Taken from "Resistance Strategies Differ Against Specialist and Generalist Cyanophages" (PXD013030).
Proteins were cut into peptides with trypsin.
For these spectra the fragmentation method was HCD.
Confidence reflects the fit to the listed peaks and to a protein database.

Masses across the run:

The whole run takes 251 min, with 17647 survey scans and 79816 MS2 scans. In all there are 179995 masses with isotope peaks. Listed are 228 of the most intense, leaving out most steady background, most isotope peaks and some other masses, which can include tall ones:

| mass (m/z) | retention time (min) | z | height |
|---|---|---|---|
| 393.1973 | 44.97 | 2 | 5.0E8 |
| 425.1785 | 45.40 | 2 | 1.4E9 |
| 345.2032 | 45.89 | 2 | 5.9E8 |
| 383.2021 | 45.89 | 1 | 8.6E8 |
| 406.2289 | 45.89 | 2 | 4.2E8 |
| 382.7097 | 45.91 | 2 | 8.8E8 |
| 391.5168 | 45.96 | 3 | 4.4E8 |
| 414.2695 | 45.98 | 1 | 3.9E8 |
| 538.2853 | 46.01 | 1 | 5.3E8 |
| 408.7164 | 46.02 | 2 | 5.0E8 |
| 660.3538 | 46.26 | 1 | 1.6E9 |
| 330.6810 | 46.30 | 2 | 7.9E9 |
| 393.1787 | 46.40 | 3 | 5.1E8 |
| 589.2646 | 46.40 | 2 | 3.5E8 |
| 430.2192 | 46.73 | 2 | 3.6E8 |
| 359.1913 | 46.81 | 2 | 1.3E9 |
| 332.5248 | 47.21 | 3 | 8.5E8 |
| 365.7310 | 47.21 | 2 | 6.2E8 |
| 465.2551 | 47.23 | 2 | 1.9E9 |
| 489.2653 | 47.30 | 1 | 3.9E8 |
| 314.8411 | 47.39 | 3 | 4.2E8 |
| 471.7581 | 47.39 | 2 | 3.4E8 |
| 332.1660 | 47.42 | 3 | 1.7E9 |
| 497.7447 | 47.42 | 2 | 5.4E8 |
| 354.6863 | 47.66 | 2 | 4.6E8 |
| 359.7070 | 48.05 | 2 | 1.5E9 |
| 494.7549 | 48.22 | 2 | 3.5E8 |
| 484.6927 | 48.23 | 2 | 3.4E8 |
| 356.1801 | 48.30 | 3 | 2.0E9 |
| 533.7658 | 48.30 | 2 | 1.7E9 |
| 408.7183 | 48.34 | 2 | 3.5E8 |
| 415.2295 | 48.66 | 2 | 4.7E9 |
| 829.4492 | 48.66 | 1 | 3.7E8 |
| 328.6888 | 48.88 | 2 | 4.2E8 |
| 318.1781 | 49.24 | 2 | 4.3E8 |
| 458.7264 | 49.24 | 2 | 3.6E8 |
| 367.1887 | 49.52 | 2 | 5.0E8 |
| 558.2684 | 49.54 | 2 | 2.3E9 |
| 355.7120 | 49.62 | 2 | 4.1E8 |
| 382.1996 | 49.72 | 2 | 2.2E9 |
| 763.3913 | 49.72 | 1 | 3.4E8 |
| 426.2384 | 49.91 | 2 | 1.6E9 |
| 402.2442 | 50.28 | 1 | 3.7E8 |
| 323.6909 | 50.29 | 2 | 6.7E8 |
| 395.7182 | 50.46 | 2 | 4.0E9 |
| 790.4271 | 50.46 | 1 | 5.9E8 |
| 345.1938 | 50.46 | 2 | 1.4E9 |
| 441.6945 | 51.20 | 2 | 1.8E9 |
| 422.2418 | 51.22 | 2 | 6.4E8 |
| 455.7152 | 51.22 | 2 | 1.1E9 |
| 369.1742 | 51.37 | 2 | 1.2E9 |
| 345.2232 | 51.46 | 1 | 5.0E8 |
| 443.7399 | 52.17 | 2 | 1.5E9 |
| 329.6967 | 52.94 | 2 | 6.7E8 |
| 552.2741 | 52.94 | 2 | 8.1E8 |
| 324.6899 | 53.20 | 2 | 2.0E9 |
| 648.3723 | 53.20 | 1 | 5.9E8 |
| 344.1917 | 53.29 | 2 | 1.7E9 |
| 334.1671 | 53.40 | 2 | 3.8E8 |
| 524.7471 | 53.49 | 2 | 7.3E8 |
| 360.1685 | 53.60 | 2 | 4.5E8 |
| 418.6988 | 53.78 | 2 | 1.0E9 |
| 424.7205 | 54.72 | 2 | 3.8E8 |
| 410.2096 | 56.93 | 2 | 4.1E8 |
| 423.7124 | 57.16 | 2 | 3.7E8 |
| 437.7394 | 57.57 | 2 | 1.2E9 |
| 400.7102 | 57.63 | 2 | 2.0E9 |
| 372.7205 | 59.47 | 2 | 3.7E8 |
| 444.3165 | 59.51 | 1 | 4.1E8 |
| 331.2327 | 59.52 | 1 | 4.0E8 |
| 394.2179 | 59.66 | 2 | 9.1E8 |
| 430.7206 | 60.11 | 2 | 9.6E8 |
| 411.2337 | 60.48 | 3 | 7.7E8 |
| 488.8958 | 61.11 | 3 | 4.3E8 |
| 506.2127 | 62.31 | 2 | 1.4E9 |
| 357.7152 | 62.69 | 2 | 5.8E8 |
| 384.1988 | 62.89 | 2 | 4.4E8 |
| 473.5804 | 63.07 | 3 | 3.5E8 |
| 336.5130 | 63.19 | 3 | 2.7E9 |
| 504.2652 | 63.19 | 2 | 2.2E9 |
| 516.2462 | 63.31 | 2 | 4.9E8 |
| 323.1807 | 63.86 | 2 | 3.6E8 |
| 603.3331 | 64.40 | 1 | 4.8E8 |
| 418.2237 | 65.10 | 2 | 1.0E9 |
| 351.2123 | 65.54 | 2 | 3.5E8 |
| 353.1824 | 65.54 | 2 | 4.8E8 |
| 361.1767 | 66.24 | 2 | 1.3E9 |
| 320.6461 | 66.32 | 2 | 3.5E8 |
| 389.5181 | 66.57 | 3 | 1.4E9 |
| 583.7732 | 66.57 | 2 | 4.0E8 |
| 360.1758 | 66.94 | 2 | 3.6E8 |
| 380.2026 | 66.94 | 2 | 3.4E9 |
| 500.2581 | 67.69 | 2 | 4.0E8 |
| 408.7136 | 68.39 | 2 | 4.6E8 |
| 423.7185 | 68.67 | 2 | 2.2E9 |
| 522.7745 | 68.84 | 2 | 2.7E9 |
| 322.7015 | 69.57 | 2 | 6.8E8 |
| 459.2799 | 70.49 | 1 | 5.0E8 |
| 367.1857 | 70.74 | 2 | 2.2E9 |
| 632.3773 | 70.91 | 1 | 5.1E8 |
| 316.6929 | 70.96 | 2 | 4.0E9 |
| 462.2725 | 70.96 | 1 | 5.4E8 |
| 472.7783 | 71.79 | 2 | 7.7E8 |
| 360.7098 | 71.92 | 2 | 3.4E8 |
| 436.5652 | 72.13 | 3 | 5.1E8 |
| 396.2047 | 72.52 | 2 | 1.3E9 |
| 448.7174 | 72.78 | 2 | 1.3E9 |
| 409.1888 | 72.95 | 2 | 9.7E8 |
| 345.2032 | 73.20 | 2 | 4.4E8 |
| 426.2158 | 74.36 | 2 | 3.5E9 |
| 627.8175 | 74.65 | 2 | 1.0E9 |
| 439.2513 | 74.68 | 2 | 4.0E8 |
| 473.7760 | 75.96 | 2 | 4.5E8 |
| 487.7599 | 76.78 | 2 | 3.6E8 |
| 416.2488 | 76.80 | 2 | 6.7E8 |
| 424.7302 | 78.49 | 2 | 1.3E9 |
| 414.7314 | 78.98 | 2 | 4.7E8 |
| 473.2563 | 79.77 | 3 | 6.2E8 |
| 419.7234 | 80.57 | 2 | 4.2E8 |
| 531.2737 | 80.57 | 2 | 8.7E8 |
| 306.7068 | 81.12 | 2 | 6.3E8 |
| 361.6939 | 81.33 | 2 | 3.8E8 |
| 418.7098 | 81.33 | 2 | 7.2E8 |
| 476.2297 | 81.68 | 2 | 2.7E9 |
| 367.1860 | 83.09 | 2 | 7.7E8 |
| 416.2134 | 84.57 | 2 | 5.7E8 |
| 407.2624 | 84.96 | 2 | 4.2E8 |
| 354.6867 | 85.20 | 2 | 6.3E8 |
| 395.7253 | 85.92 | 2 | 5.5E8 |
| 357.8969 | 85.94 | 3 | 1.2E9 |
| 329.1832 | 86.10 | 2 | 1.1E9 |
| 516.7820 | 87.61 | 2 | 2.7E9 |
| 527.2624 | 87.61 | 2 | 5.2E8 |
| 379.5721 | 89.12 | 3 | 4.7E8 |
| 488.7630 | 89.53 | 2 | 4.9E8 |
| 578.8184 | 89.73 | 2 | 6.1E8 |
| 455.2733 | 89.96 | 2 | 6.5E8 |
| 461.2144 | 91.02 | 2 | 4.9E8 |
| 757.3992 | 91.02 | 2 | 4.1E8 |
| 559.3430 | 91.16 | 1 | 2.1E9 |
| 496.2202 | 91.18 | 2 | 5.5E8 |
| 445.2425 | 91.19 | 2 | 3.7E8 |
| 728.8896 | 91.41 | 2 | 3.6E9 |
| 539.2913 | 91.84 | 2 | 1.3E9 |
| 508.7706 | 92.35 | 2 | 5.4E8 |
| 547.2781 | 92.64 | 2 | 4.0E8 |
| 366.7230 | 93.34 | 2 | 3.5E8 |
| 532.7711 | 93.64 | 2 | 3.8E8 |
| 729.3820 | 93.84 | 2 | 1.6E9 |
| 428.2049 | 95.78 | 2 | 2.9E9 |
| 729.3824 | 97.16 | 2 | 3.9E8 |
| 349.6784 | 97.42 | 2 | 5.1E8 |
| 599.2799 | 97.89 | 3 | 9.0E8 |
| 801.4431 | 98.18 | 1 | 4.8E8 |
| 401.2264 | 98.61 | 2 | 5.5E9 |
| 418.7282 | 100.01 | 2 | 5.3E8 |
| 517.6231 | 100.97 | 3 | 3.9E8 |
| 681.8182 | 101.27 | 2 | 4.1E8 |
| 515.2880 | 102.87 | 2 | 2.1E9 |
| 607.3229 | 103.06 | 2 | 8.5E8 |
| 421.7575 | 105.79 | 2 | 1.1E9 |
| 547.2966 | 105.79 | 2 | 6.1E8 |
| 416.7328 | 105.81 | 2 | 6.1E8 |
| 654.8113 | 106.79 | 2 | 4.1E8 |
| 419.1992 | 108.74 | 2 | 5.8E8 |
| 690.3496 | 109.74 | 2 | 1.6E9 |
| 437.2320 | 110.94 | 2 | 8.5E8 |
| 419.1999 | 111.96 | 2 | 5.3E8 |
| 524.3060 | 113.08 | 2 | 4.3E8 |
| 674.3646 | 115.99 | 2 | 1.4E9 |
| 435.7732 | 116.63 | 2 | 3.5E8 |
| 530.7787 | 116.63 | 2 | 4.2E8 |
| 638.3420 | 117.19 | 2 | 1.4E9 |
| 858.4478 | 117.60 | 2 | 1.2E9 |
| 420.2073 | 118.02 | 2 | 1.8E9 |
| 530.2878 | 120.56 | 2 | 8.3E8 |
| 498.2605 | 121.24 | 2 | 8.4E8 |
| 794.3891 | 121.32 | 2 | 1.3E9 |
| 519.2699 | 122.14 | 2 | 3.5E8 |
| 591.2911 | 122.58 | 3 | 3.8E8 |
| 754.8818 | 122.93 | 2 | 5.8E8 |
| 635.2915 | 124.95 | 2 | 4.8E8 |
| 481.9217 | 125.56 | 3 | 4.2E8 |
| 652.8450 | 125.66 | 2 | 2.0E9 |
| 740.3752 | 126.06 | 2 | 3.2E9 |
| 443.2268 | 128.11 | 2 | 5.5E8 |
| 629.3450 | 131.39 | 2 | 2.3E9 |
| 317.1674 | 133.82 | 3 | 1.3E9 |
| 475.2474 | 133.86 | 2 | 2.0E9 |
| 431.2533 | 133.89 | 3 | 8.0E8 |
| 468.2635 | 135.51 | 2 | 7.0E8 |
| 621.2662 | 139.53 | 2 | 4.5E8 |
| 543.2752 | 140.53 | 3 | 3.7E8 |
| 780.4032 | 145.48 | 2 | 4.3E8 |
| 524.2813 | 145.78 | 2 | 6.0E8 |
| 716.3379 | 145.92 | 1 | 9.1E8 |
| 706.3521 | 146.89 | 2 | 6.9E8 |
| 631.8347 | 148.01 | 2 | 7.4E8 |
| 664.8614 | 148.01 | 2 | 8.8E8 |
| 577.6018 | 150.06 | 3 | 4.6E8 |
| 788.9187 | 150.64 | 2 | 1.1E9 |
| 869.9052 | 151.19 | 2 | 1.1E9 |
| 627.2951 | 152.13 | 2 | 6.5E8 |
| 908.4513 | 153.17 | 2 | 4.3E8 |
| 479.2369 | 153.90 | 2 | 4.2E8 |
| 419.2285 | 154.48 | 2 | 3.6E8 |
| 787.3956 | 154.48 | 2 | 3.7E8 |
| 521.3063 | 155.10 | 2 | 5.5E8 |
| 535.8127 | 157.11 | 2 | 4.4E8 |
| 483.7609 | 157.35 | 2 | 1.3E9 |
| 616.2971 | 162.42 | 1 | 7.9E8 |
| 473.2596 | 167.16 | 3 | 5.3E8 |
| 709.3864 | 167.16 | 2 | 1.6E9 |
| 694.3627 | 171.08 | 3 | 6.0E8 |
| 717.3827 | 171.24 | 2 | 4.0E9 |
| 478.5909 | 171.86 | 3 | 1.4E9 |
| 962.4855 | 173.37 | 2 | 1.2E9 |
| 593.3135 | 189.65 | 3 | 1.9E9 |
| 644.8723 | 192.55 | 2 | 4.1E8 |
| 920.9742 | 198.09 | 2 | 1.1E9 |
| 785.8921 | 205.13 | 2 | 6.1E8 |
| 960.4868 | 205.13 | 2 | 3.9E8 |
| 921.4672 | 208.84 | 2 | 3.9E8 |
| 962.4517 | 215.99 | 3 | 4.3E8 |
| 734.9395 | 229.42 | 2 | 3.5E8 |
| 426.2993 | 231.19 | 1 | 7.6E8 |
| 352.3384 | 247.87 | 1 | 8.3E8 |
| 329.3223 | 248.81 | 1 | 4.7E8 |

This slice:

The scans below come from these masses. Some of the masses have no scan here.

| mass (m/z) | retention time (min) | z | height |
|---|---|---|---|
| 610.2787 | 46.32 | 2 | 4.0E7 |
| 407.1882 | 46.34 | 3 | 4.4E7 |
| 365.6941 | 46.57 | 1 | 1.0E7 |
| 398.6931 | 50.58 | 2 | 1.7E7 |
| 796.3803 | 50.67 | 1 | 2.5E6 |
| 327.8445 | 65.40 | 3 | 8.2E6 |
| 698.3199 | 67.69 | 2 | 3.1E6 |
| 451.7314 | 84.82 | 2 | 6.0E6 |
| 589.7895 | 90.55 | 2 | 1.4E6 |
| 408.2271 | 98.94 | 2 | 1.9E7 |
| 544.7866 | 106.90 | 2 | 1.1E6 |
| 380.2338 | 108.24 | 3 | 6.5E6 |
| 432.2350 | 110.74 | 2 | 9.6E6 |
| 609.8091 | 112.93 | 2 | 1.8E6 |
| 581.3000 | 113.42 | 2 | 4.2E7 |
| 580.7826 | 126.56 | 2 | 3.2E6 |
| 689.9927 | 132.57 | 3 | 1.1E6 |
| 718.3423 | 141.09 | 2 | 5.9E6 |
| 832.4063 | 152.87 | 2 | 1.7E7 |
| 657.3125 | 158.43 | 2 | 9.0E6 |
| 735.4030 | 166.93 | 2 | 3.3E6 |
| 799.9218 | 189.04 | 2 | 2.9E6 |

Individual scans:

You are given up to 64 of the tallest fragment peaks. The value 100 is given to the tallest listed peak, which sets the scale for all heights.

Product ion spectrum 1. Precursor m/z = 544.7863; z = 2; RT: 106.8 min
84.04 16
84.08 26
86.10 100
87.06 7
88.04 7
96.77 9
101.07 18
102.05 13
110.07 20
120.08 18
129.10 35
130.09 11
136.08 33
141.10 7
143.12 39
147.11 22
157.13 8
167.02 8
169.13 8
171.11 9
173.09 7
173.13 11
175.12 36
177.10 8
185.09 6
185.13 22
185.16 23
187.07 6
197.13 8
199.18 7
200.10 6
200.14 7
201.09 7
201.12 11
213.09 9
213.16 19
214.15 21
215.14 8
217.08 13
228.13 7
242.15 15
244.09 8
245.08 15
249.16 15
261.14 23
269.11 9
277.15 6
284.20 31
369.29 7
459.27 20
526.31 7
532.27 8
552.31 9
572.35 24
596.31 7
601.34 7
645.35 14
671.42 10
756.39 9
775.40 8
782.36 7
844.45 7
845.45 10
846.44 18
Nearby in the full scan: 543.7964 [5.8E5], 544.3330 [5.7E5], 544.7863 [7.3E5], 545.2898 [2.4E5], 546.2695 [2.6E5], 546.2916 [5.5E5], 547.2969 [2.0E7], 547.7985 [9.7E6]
Interpreted peaks: 175.12 [y1 +R], 459.27 [y4 +GLN], 572.35 [y5 +L], 671.42 [y6 +V], 284.20 [int. LGL], 84.04 [imm(Q-NH3)], 86.10 [imm(L/I)], 87.06 [imm(N)], 88.04 [imm(D)], 101.07 [imm(Q)]
Candidates, best first:
1. SSDQVLGLNR	probable

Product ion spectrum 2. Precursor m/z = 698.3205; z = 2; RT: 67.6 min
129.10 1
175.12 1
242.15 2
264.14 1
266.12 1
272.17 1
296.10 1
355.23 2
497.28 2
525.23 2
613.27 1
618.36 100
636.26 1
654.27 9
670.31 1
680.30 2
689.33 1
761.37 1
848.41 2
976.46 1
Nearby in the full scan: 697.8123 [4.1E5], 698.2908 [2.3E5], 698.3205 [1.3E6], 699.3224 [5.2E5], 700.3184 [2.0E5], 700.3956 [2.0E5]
Interpreted peaks: 175.12 [y1 +R], 761.37 [y7], 848.41 [y8 +S], 976.46 [y9 +Q]
Candidates, best first:
1. EAAM(+15.99)QSGAITDER as its M+1 isotope	likely

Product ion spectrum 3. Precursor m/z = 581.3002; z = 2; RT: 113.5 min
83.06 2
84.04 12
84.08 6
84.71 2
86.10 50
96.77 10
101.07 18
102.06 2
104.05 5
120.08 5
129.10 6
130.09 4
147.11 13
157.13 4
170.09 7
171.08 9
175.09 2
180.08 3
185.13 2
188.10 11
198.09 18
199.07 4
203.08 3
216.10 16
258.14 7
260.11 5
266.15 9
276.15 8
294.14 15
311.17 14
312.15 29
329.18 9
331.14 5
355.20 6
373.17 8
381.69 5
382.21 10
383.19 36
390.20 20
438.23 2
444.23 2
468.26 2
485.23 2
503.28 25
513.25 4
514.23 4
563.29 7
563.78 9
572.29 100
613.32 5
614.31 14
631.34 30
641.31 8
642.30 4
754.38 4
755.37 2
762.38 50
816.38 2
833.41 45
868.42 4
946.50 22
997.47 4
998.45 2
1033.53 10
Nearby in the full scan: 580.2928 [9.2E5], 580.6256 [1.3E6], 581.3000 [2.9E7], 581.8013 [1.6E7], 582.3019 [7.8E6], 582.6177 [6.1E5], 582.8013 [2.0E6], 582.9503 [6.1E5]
Interpreted peaks: 147.11 [y1 +K], 276.15 [y2 +E], 390.20 [y3 +N], 503.28 [y4 +L], 631.34 [y5 +Q], 762.38 [y6 +M], 381.69 [y6^2], 833.41 [y7 +A], 946.50 [y8 +L], 1033.53 [y9 +S], 216.10 [b2 +QS], 329.18 [b3 +L], 129.10 [y1-H2O], 130.09 [y1-NH3], 258.14 [y2-H2O], 373.17 [y3-NH3], 613.32 [y5-H2O], 614.31 [y5-NH3], 816.38 [y7-NH3], 198.09 [b2-H2O], 199.07 [b2-NH3], 311.17 [b3-H2O], 312.15 [b3-NH3], 382.21 [b4-H2O], 383.19 [b4-NH3], 513.25 [b5-H2O], 514.23 [b5-NH3], 641.31 [b6-H2O], 754.38 [b7-H2O], 755.37 [b7-NH3], 997.47 [b9-H2O], 998.45 [b9-NH3], 101.07 [a1], 188.10 [a2], 572.29 [prec-H2O^2], 157.13 [int. LA-CO], 175.09 [int. AM-CO], 185.13 [int. LA], 203.08 [int. AM], 260.11 [int. MQ], 331.14 [int. AMQ], 444.23 [int. LAMQ], 485.23 [int. QLNE], 84.04 [imm(E-H2O)], 84.08 [imm(K-NH3)], 86.10 [imm(L/I)], 102.06 [imm(E)], 104.05 [imm(M)]
Candidates, best first:
1. QSLAMQLNEK	confident

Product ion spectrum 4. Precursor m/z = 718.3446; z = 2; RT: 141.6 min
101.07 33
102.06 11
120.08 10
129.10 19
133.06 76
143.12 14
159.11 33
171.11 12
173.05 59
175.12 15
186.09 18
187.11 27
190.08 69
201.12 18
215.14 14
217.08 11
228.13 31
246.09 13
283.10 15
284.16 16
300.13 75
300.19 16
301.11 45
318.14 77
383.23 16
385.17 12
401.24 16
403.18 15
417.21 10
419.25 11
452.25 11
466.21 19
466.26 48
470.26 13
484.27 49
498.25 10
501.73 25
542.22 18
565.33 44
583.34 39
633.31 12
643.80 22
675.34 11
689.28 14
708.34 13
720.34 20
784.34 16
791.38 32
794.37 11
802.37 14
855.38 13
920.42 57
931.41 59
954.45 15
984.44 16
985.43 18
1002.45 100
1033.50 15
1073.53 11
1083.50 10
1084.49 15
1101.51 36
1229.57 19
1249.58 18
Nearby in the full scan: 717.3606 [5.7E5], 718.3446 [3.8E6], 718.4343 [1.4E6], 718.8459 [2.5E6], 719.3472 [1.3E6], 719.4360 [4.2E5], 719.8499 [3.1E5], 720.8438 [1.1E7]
Interpreted peaks: 175.12 [y1 +R], 633.31 [y5], 720.34 [y6 +S], 791.38 [y7 +A], 920.42 [y8 +E], 1033.50 [y9 +I], 1249.58 [y11 +DT], 187.11 [b2 +SV], 403.18 [b4 +DT], 385.17 [b4-H2O], 498.25 [b5-H2O], 159.11 [a2], 102.06 [imm(E)]
Candidates, best first:
1. SVDTIEASWNTGR	confident

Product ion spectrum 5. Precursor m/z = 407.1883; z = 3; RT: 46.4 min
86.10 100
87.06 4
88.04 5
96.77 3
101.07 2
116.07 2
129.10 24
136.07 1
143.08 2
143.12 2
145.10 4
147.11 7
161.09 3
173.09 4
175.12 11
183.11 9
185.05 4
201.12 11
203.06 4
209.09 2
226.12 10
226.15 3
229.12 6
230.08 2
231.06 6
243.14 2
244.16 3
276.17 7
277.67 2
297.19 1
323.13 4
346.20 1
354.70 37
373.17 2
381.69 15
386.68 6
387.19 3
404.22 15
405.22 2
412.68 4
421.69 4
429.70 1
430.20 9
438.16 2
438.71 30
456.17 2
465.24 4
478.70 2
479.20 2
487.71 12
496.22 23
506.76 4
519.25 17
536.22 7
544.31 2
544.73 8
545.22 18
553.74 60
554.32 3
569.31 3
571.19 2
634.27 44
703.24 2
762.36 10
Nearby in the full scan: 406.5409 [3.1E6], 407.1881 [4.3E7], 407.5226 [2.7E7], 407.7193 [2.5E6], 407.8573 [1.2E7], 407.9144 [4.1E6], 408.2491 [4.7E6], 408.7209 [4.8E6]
Interpreted peaks: 175.12 [y1 +R], 276.17 [y2 +T], 404.22 [y3 +Q], 519.25 [y4 +D], 634.27 [y5 +D], 762.36 [y6 +K], 381.69 [y6^2], 438.71 [y7^2 +N], 496.22 [y8^2 +D], 553.74 [y9^2 +D], 229.12 [b2 +LD], 387.19 [y3-NH3], 373.17 [y6-NH3^2], 429.70 [y7-H2O^2], 430.20 [y7-NH3^2], 487.71 [y8-NH3^2], 544.73 [y9-H2O^2], 545.22 [y9-NH3^2], 201.12 [a2], 203.06 [int. DD-CO], 230.08 [int. DN], 231.06 [int. DD], 243.14 [int. NK], 86.10 [imm(L/I)], 87.06 [imm(N)], 88.04 [imm(D)], 101.07 [imm(Q)]
Candidates, best first:
1. LDDNKDDQTR	confident

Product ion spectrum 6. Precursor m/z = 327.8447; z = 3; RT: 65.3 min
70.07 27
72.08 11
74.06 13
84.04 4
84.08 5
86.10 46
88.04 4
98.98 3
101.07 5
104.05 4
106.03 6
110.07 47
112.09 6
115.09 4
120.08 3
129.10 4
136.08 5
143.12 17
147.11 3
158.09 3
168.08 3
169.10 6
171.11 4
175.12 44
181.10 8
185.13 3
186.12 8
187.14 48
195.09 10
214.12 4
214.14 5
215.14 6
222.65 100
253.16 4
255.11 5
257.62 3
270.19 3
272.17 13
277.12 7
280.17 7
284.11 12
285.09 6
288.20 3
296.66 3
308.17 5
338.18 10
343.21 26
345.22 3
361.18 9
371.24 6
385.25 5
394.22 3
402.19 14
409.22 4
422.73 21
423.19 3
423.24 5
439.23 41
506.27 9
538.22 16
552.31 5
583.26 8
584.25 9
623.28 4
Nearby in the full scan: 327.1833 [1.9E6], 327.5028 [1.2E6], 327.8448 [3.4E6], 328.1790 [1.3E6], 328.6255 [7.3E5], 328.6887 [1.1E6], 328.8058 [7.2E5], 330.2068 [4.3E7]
Interpreted peaks: 175.12 [y1 +R], 222.65 [y3^2 +IR], 280.17 [y4^2 +D], 394.22 [y6^2 +ID], 422.73 [y7^2 +G], 195.09 [b2 +HG], 308.17 [b3 +I], 423.19 [b4 +D], 538.22 [b5 +D], 158.09 [y1-NH3], 214.14 [y3-NH3^2], 143.12 [int. GI-CO], 171.11 [int. GI], 270.19 [int. IR], 86.10 [imm(L/I)], 88.04 [imm(D)], 110.07 [imm(H)], 112.09 [imm(R-NH3)]
Candidates, best first:
1. HGIDDIRR	confident

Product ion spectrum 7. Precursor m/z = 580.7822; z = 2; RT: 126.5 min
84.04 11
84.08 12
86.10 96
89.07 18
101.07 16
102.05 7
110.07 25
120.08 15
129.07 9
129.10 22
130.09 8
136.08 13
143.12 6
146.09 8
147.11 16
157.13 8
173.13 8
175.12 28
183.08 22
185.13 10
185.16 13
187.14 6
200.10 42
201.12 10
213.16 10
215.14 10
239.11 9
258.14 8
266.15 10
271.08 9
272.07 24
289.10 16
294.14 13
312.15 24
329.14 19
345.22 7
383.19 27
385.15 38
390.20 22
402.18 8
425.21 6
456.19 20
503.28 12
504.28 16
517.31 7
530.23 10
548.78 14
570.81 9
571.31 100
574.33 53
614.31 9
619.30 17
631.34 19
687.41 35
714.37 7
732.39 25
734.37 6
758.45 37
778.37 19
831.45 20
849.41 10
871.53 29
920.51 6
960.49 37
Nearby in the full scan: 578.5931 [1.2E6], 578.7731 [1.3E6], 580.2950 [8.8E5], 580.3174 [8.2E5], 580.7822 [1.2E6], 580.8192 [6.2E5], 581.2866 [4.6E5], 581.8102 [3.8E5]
Against scan 3, this peptide measures about 1.04 Da lighter. Shared peaks include that scan's y1, y3, y4 and y5.
Interpreted peaks: 147.11 [y1 +K], 390.20 [y3 +NE], 503.28 [y4 +L], 631.34 [y5 +Q], 778.37 [y6 +M(+15.99)], 849.41 [y7 +A], 425.21 [y7^2], 312.15 [b3 +(-17.03)-QSL], 383.19 [b4 +A], 530.23 [b5 +M(+15.99)], 129.10 [y1-H2O], 130.09 [y1-NH3], 258.14 [y2-H2O], 614.31 [y5-NH3], 714.37 [y6-CH4SO], 294.14 [b3-H2O], 84.04 [a1], 548.78 [prec-CH4SO^2], 84.08 [imm(K-NH3)], 86.10 [imm(L/I)], 101.07 [imm(Q)], 102.05 [imm(E)]
Candidates, best first:
1. (-17.03)-QSLAM(+15.99)QLNEK	confident

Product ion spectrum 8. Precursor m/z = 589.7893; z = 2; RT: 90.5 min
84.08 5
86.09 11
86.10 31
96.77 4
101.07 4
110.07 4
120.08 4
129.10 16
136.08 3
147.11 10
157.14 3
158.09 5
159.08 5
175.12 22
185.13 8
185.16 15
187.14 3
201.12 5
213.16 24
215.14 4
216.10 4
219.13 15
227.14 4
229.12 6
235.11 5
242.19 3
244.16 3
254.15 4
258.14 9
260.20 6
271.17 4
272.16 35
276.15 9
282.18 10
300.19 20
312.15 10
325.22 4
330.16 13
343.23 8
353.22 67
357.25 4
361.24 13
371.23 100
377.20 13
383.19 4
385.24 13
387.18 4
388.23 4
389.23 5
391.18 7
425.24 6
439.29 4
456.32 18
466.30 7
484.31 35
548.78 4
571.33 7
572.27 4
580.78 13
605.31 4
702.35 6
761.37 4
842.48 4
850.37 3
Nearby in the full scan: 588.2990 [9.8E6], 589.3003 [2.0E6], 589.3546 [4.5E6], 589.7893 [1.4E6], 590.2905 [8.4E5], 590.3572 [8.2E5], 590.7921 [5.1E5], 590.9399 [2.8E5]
Interpreted peaks: nothing assigned
Candidates, best first: no confident match

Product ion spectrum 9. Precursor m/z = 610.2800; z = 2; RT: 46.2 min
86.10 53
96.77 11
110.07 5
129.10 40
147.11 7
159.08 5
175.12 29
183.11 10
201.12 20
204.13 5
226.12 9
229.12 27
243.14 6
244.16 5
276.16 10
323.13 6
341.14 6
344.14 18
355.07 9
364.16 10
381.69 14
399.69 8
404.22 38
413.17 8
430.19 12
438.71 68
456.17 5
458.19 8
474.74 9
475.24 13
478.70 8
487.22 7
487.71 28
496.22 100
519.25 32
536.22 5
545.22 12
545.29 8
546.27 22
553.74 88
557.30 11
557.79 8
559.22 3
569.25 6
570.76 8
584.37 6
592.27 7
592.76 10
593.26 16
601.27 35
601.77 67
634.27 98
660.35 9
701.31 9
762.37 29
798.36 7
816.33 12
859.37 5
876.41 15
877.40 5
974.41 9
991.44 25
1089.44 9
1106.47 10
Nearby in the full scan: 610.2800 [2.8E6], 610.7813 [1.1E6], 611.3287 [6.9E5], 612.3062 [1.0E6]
Same neutral mass as scan 5, in a different charge state and at about the same time. Recurring here: scan 5's y3, y4, y5, y6, y6^2, y7^2, y8^2 and y9^2.
Interpreted peaks: 175.12 [y1 +R], 276.16 [y2 +T], 404.22 [y3 +Q], 519.25 [y4 +D], 634.27 [y5 +D], 762.37 [y6 +K], 381.69 [y6^2], 876.41 [y7 +N], 438.71 [y7^2], 991.44 [y8 +D], 496.22 [y8^2], 1106.47 [y9 +D], 553.74 [y9^2], 229.12 [b2 +LD], 344.14 [b3 +D], 458.19 [b4 +N], 816.33 [b7 +KDD], 430.19 [y7-NH3^2], 974.41 [y8-NH3], 487.22 [y8-H2O^2], 487.71 [y8-NH3^2], 1089.44 [y9-NH3], 545.22 [y9-NH3^2], 569.25 [b5-NH3], 201.12 [a2], 601.27 [prec-H2O^2], 601.77 [prec-NH3^2], 243.14 [int. NK], 86.10 [imm(L/I)]
Candidates, best first:
1. LDDNKDDQTR	confident

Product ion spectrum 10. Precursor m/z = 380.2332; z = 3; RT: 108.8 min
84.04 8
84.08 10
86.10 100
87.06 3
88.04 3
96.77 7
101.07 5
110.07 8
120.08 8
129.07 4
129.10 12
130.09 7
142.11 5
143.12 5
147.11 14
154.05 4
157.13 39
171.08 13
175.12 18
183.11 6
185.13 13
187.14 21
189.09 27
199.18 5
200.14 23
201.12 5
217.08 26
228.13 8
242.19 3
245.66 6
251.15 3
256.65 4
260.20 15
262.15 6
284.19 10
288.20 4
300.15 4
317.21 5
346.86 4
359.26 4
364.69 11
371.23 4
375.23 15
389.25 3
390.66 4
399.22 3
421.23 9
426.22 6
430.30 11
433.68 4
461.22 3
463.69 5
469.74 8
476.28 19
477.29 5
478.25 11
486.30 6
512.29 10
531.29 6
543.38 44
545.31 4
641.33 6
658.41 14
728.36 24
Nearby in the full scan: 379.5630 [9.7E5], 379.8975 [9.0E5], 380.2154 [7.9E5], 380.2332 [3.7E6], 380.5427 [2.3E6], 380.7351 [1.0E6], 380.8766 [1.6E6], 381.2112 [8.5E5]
Interpreted peaks: 175.12 [y1 +R], 288.20 [y2 +L], 375.23 [y3 +S], 476.28 [y4 +T], 512.29 [y9^2], 199.18 [a2], 86.10 [imm(L/I)], 110.07 [imm(H)]
Candidates, best first:
1. ILHTPVTSLR as its M+2 isotope	likely

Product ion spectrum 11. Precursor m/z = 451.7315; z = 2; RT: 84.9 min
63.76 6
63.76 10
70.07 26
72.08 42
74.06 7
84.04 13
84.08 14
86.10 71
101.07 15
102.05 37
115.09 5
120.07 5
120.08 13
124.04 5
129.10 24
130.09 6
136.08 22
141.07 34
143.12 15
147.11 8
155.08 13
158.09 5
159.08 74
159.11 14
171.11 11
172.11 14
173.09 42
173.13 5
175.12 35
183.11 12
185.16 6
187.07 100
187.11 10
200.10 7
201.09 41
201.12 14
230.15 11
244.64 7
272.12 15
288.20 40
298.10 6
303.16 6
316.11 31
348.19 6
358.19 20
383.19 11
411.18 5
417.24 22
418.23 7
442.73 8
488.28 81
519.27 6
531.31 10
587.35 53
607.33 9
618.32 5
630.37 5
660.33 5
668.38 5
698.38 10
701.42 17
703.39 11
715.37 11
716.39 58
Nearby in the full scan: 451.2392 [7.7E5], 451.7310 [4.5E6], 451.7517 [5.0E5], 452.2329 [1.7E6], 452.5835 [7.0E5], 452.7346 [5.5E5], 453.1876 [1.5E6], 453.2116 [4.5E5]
Interpreted peaks: 175.12 [y1 +R], 288.20 [y2 +L], 417.24 [y3 +E], 488.28 [y4 +A], 244.64 [y4^2], 587.35 [y5 +V], 716.39 [y6 +E], 187.07 [b2 +GE], 316.11 [b3 +E], 158.09 [y1-NH3], 698.38 [y6-H2O], 298.10 [b3-H2O], 159.08 [a2], 442.73 [prec-H2O^2], 143.12 [int. VA-CO], 171.11 [int. VA], 173.09 [int. AE-CO], 201.09 [int. AE], 72.08 [imm(V)], 84.04 [imm(E-H2O)], 86.10 [imm(L/I)], 102.05 [imm(E)]
Candidates, best first:
1. GEEVAELR	confident

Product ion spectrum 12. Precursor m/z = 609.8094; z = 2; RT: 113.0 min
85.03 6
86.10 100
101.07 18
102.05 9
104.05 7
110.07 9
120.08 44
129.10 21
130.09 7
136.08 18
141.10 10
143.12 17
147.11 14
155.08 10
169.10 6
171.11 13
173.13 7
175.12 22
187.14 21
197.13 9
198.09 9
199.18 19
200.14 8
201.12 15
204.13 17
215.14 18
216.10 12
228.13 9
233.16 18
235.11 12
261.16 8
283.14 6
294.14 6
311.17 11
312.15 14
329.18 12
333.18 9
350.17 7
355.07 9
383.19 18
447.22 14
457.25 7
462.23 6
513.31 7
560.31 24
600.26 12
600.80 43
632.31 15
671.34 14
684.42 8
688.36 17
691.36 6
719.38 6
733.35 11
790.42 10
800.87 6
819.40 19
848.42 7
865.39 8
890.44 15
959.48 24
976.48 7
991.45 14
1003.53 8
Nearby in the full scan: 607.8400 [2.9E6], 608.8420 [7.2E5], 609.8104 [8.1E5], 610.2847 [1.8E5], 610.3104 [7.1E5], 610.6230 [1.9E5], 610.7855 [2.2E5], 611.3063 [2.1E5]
Compared with scan 3, the neutral mass is about 57.02 Da heavier. Shared peaks include scan 3's b2, b3 and y1. Moved by the same mass: scan 3's y2 to 333.18, y3 to 447.22, y4 to 560.31, y5 to 688.36, y6 to 819.40.
Interpreted peaks: 147.11 [y1 +K], 333.18 [y2 +E(+57.02)], 447.22 [y3 +N], 560.31 [y4 +L], 688.36 [y5 +Q], 819.40 [y6 +M], 890.44 [y7 +A], 216.10 [b2 +QS], 329.18 [b3 +L], 129.10 [y1-H2O], 130.09 [y1-NH3], 671.34 [y5-NH3], 198.09 [b2-H2O], 311.17 [b3-H2O], 312.15 [b3-NH3], 383.19 [b4-NH3], 101.07 [a1], 600.80 [prec-H2O^2], 173.13 [int. SL-CO], 200.14 [int. LN-CO], 201.12 [int. SL], 228.13 [int. LN], 86.10 [imm(L/I)], 104.05 [imm(M)]
Candidates, best first:
1. QSLAMQLNE(+57.02)K	likely

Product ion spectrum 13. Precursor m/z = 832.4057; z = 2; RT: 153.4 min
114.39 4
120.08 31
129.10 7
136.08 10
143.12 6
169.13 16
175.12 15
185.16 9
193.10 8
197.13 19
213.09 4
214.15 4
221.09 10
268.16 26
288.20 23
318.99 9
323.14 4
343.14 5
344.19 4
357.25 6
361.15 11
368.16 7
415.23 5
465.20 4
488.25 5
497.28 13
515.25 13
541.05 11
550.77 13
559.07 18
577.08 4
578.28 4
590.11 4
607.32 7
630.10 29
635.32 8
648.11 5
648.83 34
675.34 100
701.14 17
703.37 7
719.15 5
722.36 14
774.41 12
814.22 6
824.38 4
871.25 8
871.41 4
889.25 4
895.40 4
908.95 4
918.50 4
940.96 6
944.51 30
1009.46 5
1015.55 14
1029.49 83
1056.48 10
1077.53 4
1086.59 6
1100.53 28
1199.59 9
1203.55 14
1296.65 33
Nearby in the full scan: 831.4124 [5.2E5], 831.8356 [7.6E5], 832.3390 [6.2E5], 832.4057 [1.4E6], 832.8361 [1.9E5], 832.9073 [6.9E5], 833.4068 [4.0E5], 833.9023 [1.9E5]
Interpreted peaks: 175.12 [y1 +R], 288.20 [y2 +I], 703.37 [y6], 1029.49 [y9 +PND], 515.25 [y9^2], 1100.53 [y10 +A], 550.77 [y10^2], 1199.59 [y11 +V], 1296.65 [y12 +P], 648.83 [y12^2], 722.36 [y13^2 +F], 221.09 [b2 +GY], 368.16 [b3 +F], 635.32 [b6 +PVA], 193.10 [a2], 607.32 [a6], 169.13 [int. PV-CO], 197.13 [int. PV], 268.16 [int. PVA], 344.19 [int. FPV], 415.23 [int. FPVA], 120.08 [imm(F)], 136.08 [imm(Y)]
Candidates, best first:
1. GYFPVAPNDTAQDIR	confident

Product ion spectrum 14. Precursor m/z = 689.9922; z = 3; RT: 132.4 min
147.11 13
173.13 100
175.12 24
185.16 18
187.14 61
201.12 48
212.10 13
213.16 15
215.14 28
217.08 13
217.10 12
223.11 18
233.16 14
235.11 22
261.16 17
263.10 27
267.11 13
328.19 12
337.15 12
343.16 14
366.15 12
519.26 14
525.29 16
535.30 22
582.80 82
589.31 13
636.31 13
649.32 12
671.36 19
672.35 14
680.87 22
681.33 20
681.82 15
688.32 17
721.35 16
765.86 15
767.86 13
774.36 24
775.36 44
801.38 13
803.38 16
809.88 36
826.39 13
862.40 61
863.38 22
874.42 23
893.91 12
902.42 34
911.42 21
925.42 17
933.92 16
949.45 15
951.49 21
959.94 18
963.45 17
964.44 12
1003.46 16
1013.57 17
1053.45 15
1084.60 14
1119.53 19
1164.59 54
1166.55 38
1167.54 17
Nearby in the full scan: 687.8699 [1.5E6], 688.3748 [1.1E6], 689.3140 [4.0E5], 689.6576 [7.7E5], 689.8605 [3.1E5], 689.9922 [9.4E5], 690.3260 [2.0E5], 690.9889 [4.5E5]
Interpreted peaks: 175.12 [y1 +R], 636.31 [y5], 862.40 [y7 +PE], 963.45 [y8 +T], 774.36 [y13^2], 809.88 [y14^2 +A], 902.42 [y16^2 +GQ], 959.94 [y17^2 +D], 263.10 [b2 +FD], 893.91 [y16-NH3^2], 235.11 [a2]
Candidates, best first:
1. FDGQASVFNHTPESPNYR as its M+2 isotope	probable

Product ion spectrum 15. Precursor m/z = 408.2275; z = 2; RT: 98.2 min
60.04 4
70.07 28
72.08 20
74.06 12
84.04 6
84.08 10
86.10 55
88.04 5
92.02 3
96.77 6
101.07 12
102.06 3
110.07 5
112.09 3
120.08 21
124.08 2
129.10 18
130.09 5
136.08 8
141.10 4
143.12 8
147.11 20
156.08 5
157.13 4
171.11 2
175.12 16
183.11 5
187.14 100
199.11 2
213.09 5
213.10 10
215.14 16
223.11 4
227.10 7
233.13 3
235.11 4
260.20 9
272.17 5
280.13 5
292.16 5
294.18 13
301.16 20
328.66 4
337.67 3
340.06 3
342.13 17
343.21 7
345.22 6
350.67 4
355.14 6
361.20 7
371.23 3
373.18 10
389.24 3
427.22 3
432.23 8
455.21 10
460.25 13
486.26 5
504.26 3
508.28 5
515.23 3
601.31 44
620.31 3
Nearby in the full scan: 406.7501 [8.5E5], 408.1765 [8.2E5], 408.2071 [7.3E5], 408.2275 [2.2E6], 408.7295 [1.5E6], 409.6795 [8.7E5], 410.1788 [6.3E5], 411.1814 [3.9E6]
Interpreted peaks: 147.11 [y1 +K], 260.20 [y2 +L], 389.24 [y3 +E], 504.26 [y4 +D], 601.31 [y5 +P], 301.16 [y5^2], 215.14 [b2 +TL], 427.22 [b4 +PD], 129.10 [y1-H2O], 130.09 [y1-NH3], 371.23 [y3-H2O], 294.18 [b3-H2O], 74.06 [a1], 187.14 [a2], 213.09 [int. PD], 342.13 [int. PDE], 455.21 [int. LPDE], 70.07 [imm(P)], 84.04 [imm(E-H2O)], 84.08 [imm(K-NH3)], 86.10 [imm(L/I)], 88.04 [imm(D)], 102.06 [imm(E)]
Candidates, best first:
1. TLPDELK	confident

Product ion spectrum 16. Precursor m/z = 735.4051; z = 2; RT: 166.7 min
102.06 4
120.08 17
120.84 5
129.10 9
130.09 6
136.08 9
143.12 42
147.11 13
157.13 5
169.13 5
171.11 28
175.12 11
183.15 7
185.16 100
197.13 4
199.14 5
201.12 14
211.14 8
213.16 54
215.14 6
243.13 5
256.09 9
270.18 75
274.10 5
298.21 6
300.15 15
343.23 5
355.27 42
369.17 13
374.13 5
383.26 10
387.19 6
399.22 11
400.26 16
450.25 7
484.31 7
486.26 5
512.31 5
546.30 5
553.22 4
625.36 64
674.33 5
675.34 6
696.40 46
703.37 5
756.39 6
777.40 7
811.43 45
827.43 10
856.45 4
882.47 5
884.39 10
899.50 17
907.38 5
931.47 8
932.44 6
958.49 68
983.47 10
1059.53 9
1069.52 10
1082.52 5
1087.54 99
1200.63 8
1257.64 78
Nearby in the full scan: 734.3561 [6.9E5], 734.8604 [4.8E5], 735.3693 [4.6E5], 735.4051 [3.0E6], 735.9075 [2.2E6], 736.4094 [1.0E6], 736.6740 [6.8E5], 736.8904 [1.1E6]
Interpreted peaks: 147.11 [y1 +K], 343.23 [y3 +PV], 400.26 [y4 +G], 625.36 [y6 +PQ], 696.40 [y7 +A], 811.43 [y8 +D], 958.49 [y9 +F], 1087.54 [y10 +E], 1200.63 [y11 +I], 1257.64 [y12 +G], 213.16 [b2 +LV], 270.18 [b3 +G], 383.26 [b4 +I], 512.31 [b5 +E], 129.10 [y1-H2O], 130.09 [y1-NH3], 1069.52 [y10-H2O], 756.39 [b7-H2O], 827.43 [b8-H2O], 185.16 [a2], 355.27 [a4], 484.31 [a5], 143.12 [int. GI-CO], 169.13 [int. PV-CO], 171.11 [int. GI], 197.13 [int. PV], 215.14 [int. IE-CO], 243.13 [int. IE], 300.15 [int. GIE], 399.22 [int. VGIE], 102.06 [imm(E)], 120.08 [imm(F)]
Candidates, best first:
1. LVGIEFDAPQGPVK	confident

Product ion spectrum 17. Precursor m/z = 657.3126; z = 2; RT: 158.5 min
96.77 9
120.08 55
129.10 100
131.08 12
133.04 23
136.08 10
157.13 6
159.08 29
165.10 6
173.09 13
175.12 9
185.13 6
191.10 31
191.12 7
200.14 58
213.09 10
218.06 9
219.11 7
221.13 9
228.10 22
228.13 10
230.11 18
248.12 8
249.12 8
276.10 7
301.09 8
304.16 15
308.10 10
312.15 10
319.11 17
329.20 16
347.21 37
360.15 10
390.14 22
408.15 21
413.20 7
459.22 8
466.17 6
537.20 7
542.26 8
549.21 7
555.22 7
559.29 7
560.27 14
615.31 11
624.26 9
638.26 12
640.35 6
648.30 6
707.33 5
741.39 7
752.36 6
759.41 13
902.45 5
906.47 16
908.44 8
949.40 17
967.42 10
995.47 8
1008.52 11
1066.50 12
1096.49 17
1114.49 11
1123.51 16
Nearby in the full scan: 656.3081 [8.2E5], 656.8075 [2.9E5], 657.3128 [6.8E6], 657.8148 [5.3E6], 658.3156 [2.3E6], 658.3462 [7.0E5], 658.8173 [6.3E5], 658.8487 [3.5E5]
Interpreted peaks: 191.10 [y2 +TA], 248.12 [y3 +G], 408.15 [y4 +C(+57.02)], 555.22 [y5 +F], 967.42 [y9], 1114.49 [y10 +F], 200.14 [b2 +AK], 347.21 [b3 +F], 559.29 [b5 +PD], 759.41 [b7 +VT], 906.47 [b8 +F], 1066.50 [b9 +C(+57.02)], 1123.51 [b10 +G], 173.09 [y2-H2O], 230.11 [y3-H2O], 390.14 [y4-H2O], 638.26 [y6-H2O], 949.40 [y9-H2O], 329.20 [b3-H2O], 542.26 [b5-NH3], 640.35 [b6-H2O], 741.39 [b7-H2O], 131.08 [int. GT-CO], 159.08 [int. GT], 213.09 [int. PD], 218.06 [int. C(+57.02)G], 221.13 [int. TF-CO], 249.12 [int. TF], 301.09 [int. C(+57.02)GT-H2O], 308.10 [int. FC(+57.02)], 312.15 [int. PDV], 319.11 [int. C(+57.02)GT], 360.15 [int. FPD], 413.20 [int. PDVT], 459.22 [int. FPDV], 466.17 [int. TFC(+57.02)G], 560.27 [int. PDVTF], 120.08 [imm(F)], 133.04 [imm(C(cam))]
Candidates, best first:
1. AKFPDVTFC(+57.02)GTA	confident

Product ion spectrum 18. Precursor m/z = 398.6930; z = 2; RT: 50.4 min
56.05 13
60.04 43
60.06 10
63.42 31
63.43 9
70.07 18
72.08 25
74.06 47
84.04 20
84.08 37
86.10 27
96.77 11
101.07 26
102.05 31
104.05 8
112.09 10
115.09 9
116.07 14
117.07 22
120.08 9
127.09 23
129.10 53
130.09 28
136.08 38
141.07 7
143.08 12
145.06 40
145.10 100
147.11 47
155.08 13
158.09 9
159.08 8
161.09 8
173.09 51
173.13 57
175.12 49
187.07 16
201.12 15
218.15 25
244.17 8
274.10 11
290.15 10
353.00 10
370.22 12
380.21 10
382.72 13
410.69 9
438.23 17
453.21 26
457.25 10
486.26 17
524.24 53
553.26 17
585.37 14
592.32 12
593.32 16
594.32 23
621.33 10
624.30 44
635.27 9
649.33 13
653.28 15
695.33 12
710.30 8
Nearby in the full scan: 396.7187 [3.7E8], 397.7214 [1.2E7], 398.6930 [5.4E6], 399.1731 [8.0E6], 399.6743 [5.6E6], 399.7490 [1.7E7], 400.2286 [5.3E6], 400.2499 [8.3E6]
Interpreted peaks: 147.11 [y1 +K], 218.15 [y2 +A], 438.23 [y4 +GY], 553.26 [y5 +D], 624.30 [y6 +A], 695.33 [y7 +A], 173.09 [b2 +TA], 129.10 [y1-H2O], 130.09 [y1-NH3], 201.12 [y2-NH3], 155.08 [b2-H2O], 74.06 [a1], 145.10 [a2], 84.08 [imm(K-NH3)], 136.08 [imm(Y)]
Candidates, best first:
1. TAADGYAK	confident
Likely co-fragmented peptide: SGEAYDR, 2+, precursor 399.17. Ions: 145.06 [b2], 175.12 [y1], 274.10 [b3], 290.15 [y2], 453.21 [y3], 524.24 [y4], 653.28 [y5], 710.30 [y6]

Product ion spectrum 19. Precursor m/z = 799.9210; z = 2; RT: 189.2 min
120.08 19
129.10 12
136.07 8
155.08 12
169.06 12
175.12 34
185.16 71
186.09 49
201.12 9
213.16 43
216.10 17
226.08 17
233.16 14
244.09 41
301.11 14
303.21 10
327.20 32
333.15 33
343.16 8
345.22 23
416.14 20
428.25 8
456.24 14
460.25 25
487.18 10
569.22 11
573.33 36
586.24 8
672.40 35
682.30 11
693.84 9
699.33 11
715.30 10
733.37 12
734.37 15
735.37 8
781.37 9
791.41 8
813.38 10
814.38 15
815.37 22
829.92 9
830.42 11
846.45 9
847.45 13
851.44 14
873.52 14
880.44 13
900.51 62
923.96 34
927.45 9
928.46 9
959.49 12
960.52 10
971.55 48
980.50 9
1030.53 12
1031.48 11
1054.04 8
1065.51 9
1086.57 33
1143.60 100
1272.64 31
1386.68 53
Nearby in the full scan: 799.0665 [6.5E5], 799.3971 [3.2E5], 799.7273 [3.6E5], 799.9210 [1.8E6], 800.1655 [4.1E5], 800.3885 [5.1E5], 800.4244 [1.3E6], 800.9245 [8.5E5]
Interpreted peaks: 175.12 [y1 +R], 345.22 [y3 +AV], 460.25 [y4 +D], 573.33 [y5 +L], 672.40 [y6 +V], 900.51 [y8 +VE], 971.55 [y9 +A], 1086.57 [y10 +D], 1143.60 [y11 +G], 1272.64 [y12 +E], 1386.68 [y13 +N], 693.84 [y13^2], 213.16 [b2 +LV], 327.20 [b3 +N], 456.24 [b4 +E], 699.33 [b7 +GDA], 734.37 [y14-H2O^2], 682.30 [b7-NH3], 781.37 [b8-NH3], 185.16 [a2], 428.25 [a4], 791.41 [prec-NH3^2], 216.10 [int. NE-CO], 226.08 [int. NE-H2O], 244.09 [int. NE], 301.11 [int. NEG], 343.16 [int. VNE], 416.14 [int. NEGD]
Candidates, best first:
1. LVNEGDAVEVLDAVR	confident

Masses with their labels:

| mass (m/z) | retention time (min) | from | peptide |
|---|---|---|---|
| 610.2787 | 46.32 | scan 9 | LDDNKDDQTR |
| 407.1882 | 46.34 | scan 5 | LDDNKDDQTR |
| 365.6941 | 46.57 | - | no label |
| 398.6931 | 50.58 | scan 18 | TAADGYAK |
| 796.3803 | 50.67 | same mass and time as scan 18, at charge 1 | TAADGYAK |
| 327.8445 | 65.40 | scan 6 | HGIDDIRR |
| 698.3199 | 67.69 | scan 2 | EAAM(+15.99)QSGAITDER as its M+1 isotope (uncertain) |
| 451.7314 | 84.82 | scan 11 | GEEVAELR |
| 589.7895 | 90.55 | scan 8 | no label |
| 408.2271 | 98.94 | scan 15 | TLPDELK |
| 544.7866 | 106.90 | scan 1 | SSDQVLGLNR |
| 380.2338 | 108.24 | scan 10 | ILHTPVTSLR as its M+2 isotope (uncertain) |
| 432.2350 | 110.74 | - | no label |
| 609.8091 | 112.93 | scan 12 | QSLAMQLNE(+57.02)K (uncertain) |
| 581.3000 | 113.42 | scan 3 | QSLAMQLNEK |
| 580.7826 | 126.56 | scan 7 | (-17.03)-QSLAM(+15.99)QLNEK |
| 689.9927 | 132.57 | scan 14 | FDGQASVFNHTPESPNYR as its M+2 isotope |
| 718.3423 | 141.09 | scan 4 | SVDTIEASWNTGR |
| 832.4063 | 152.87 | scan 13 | GYFPVAPNDTAQDIR |
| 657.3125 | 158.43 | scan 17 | AKFPDVTFC(+57.02)GTA |
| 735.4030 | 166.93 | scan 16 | LVGIEFDAPQGPVK |
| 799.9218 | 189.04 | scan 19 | LVNEGDAVEVLDAVR |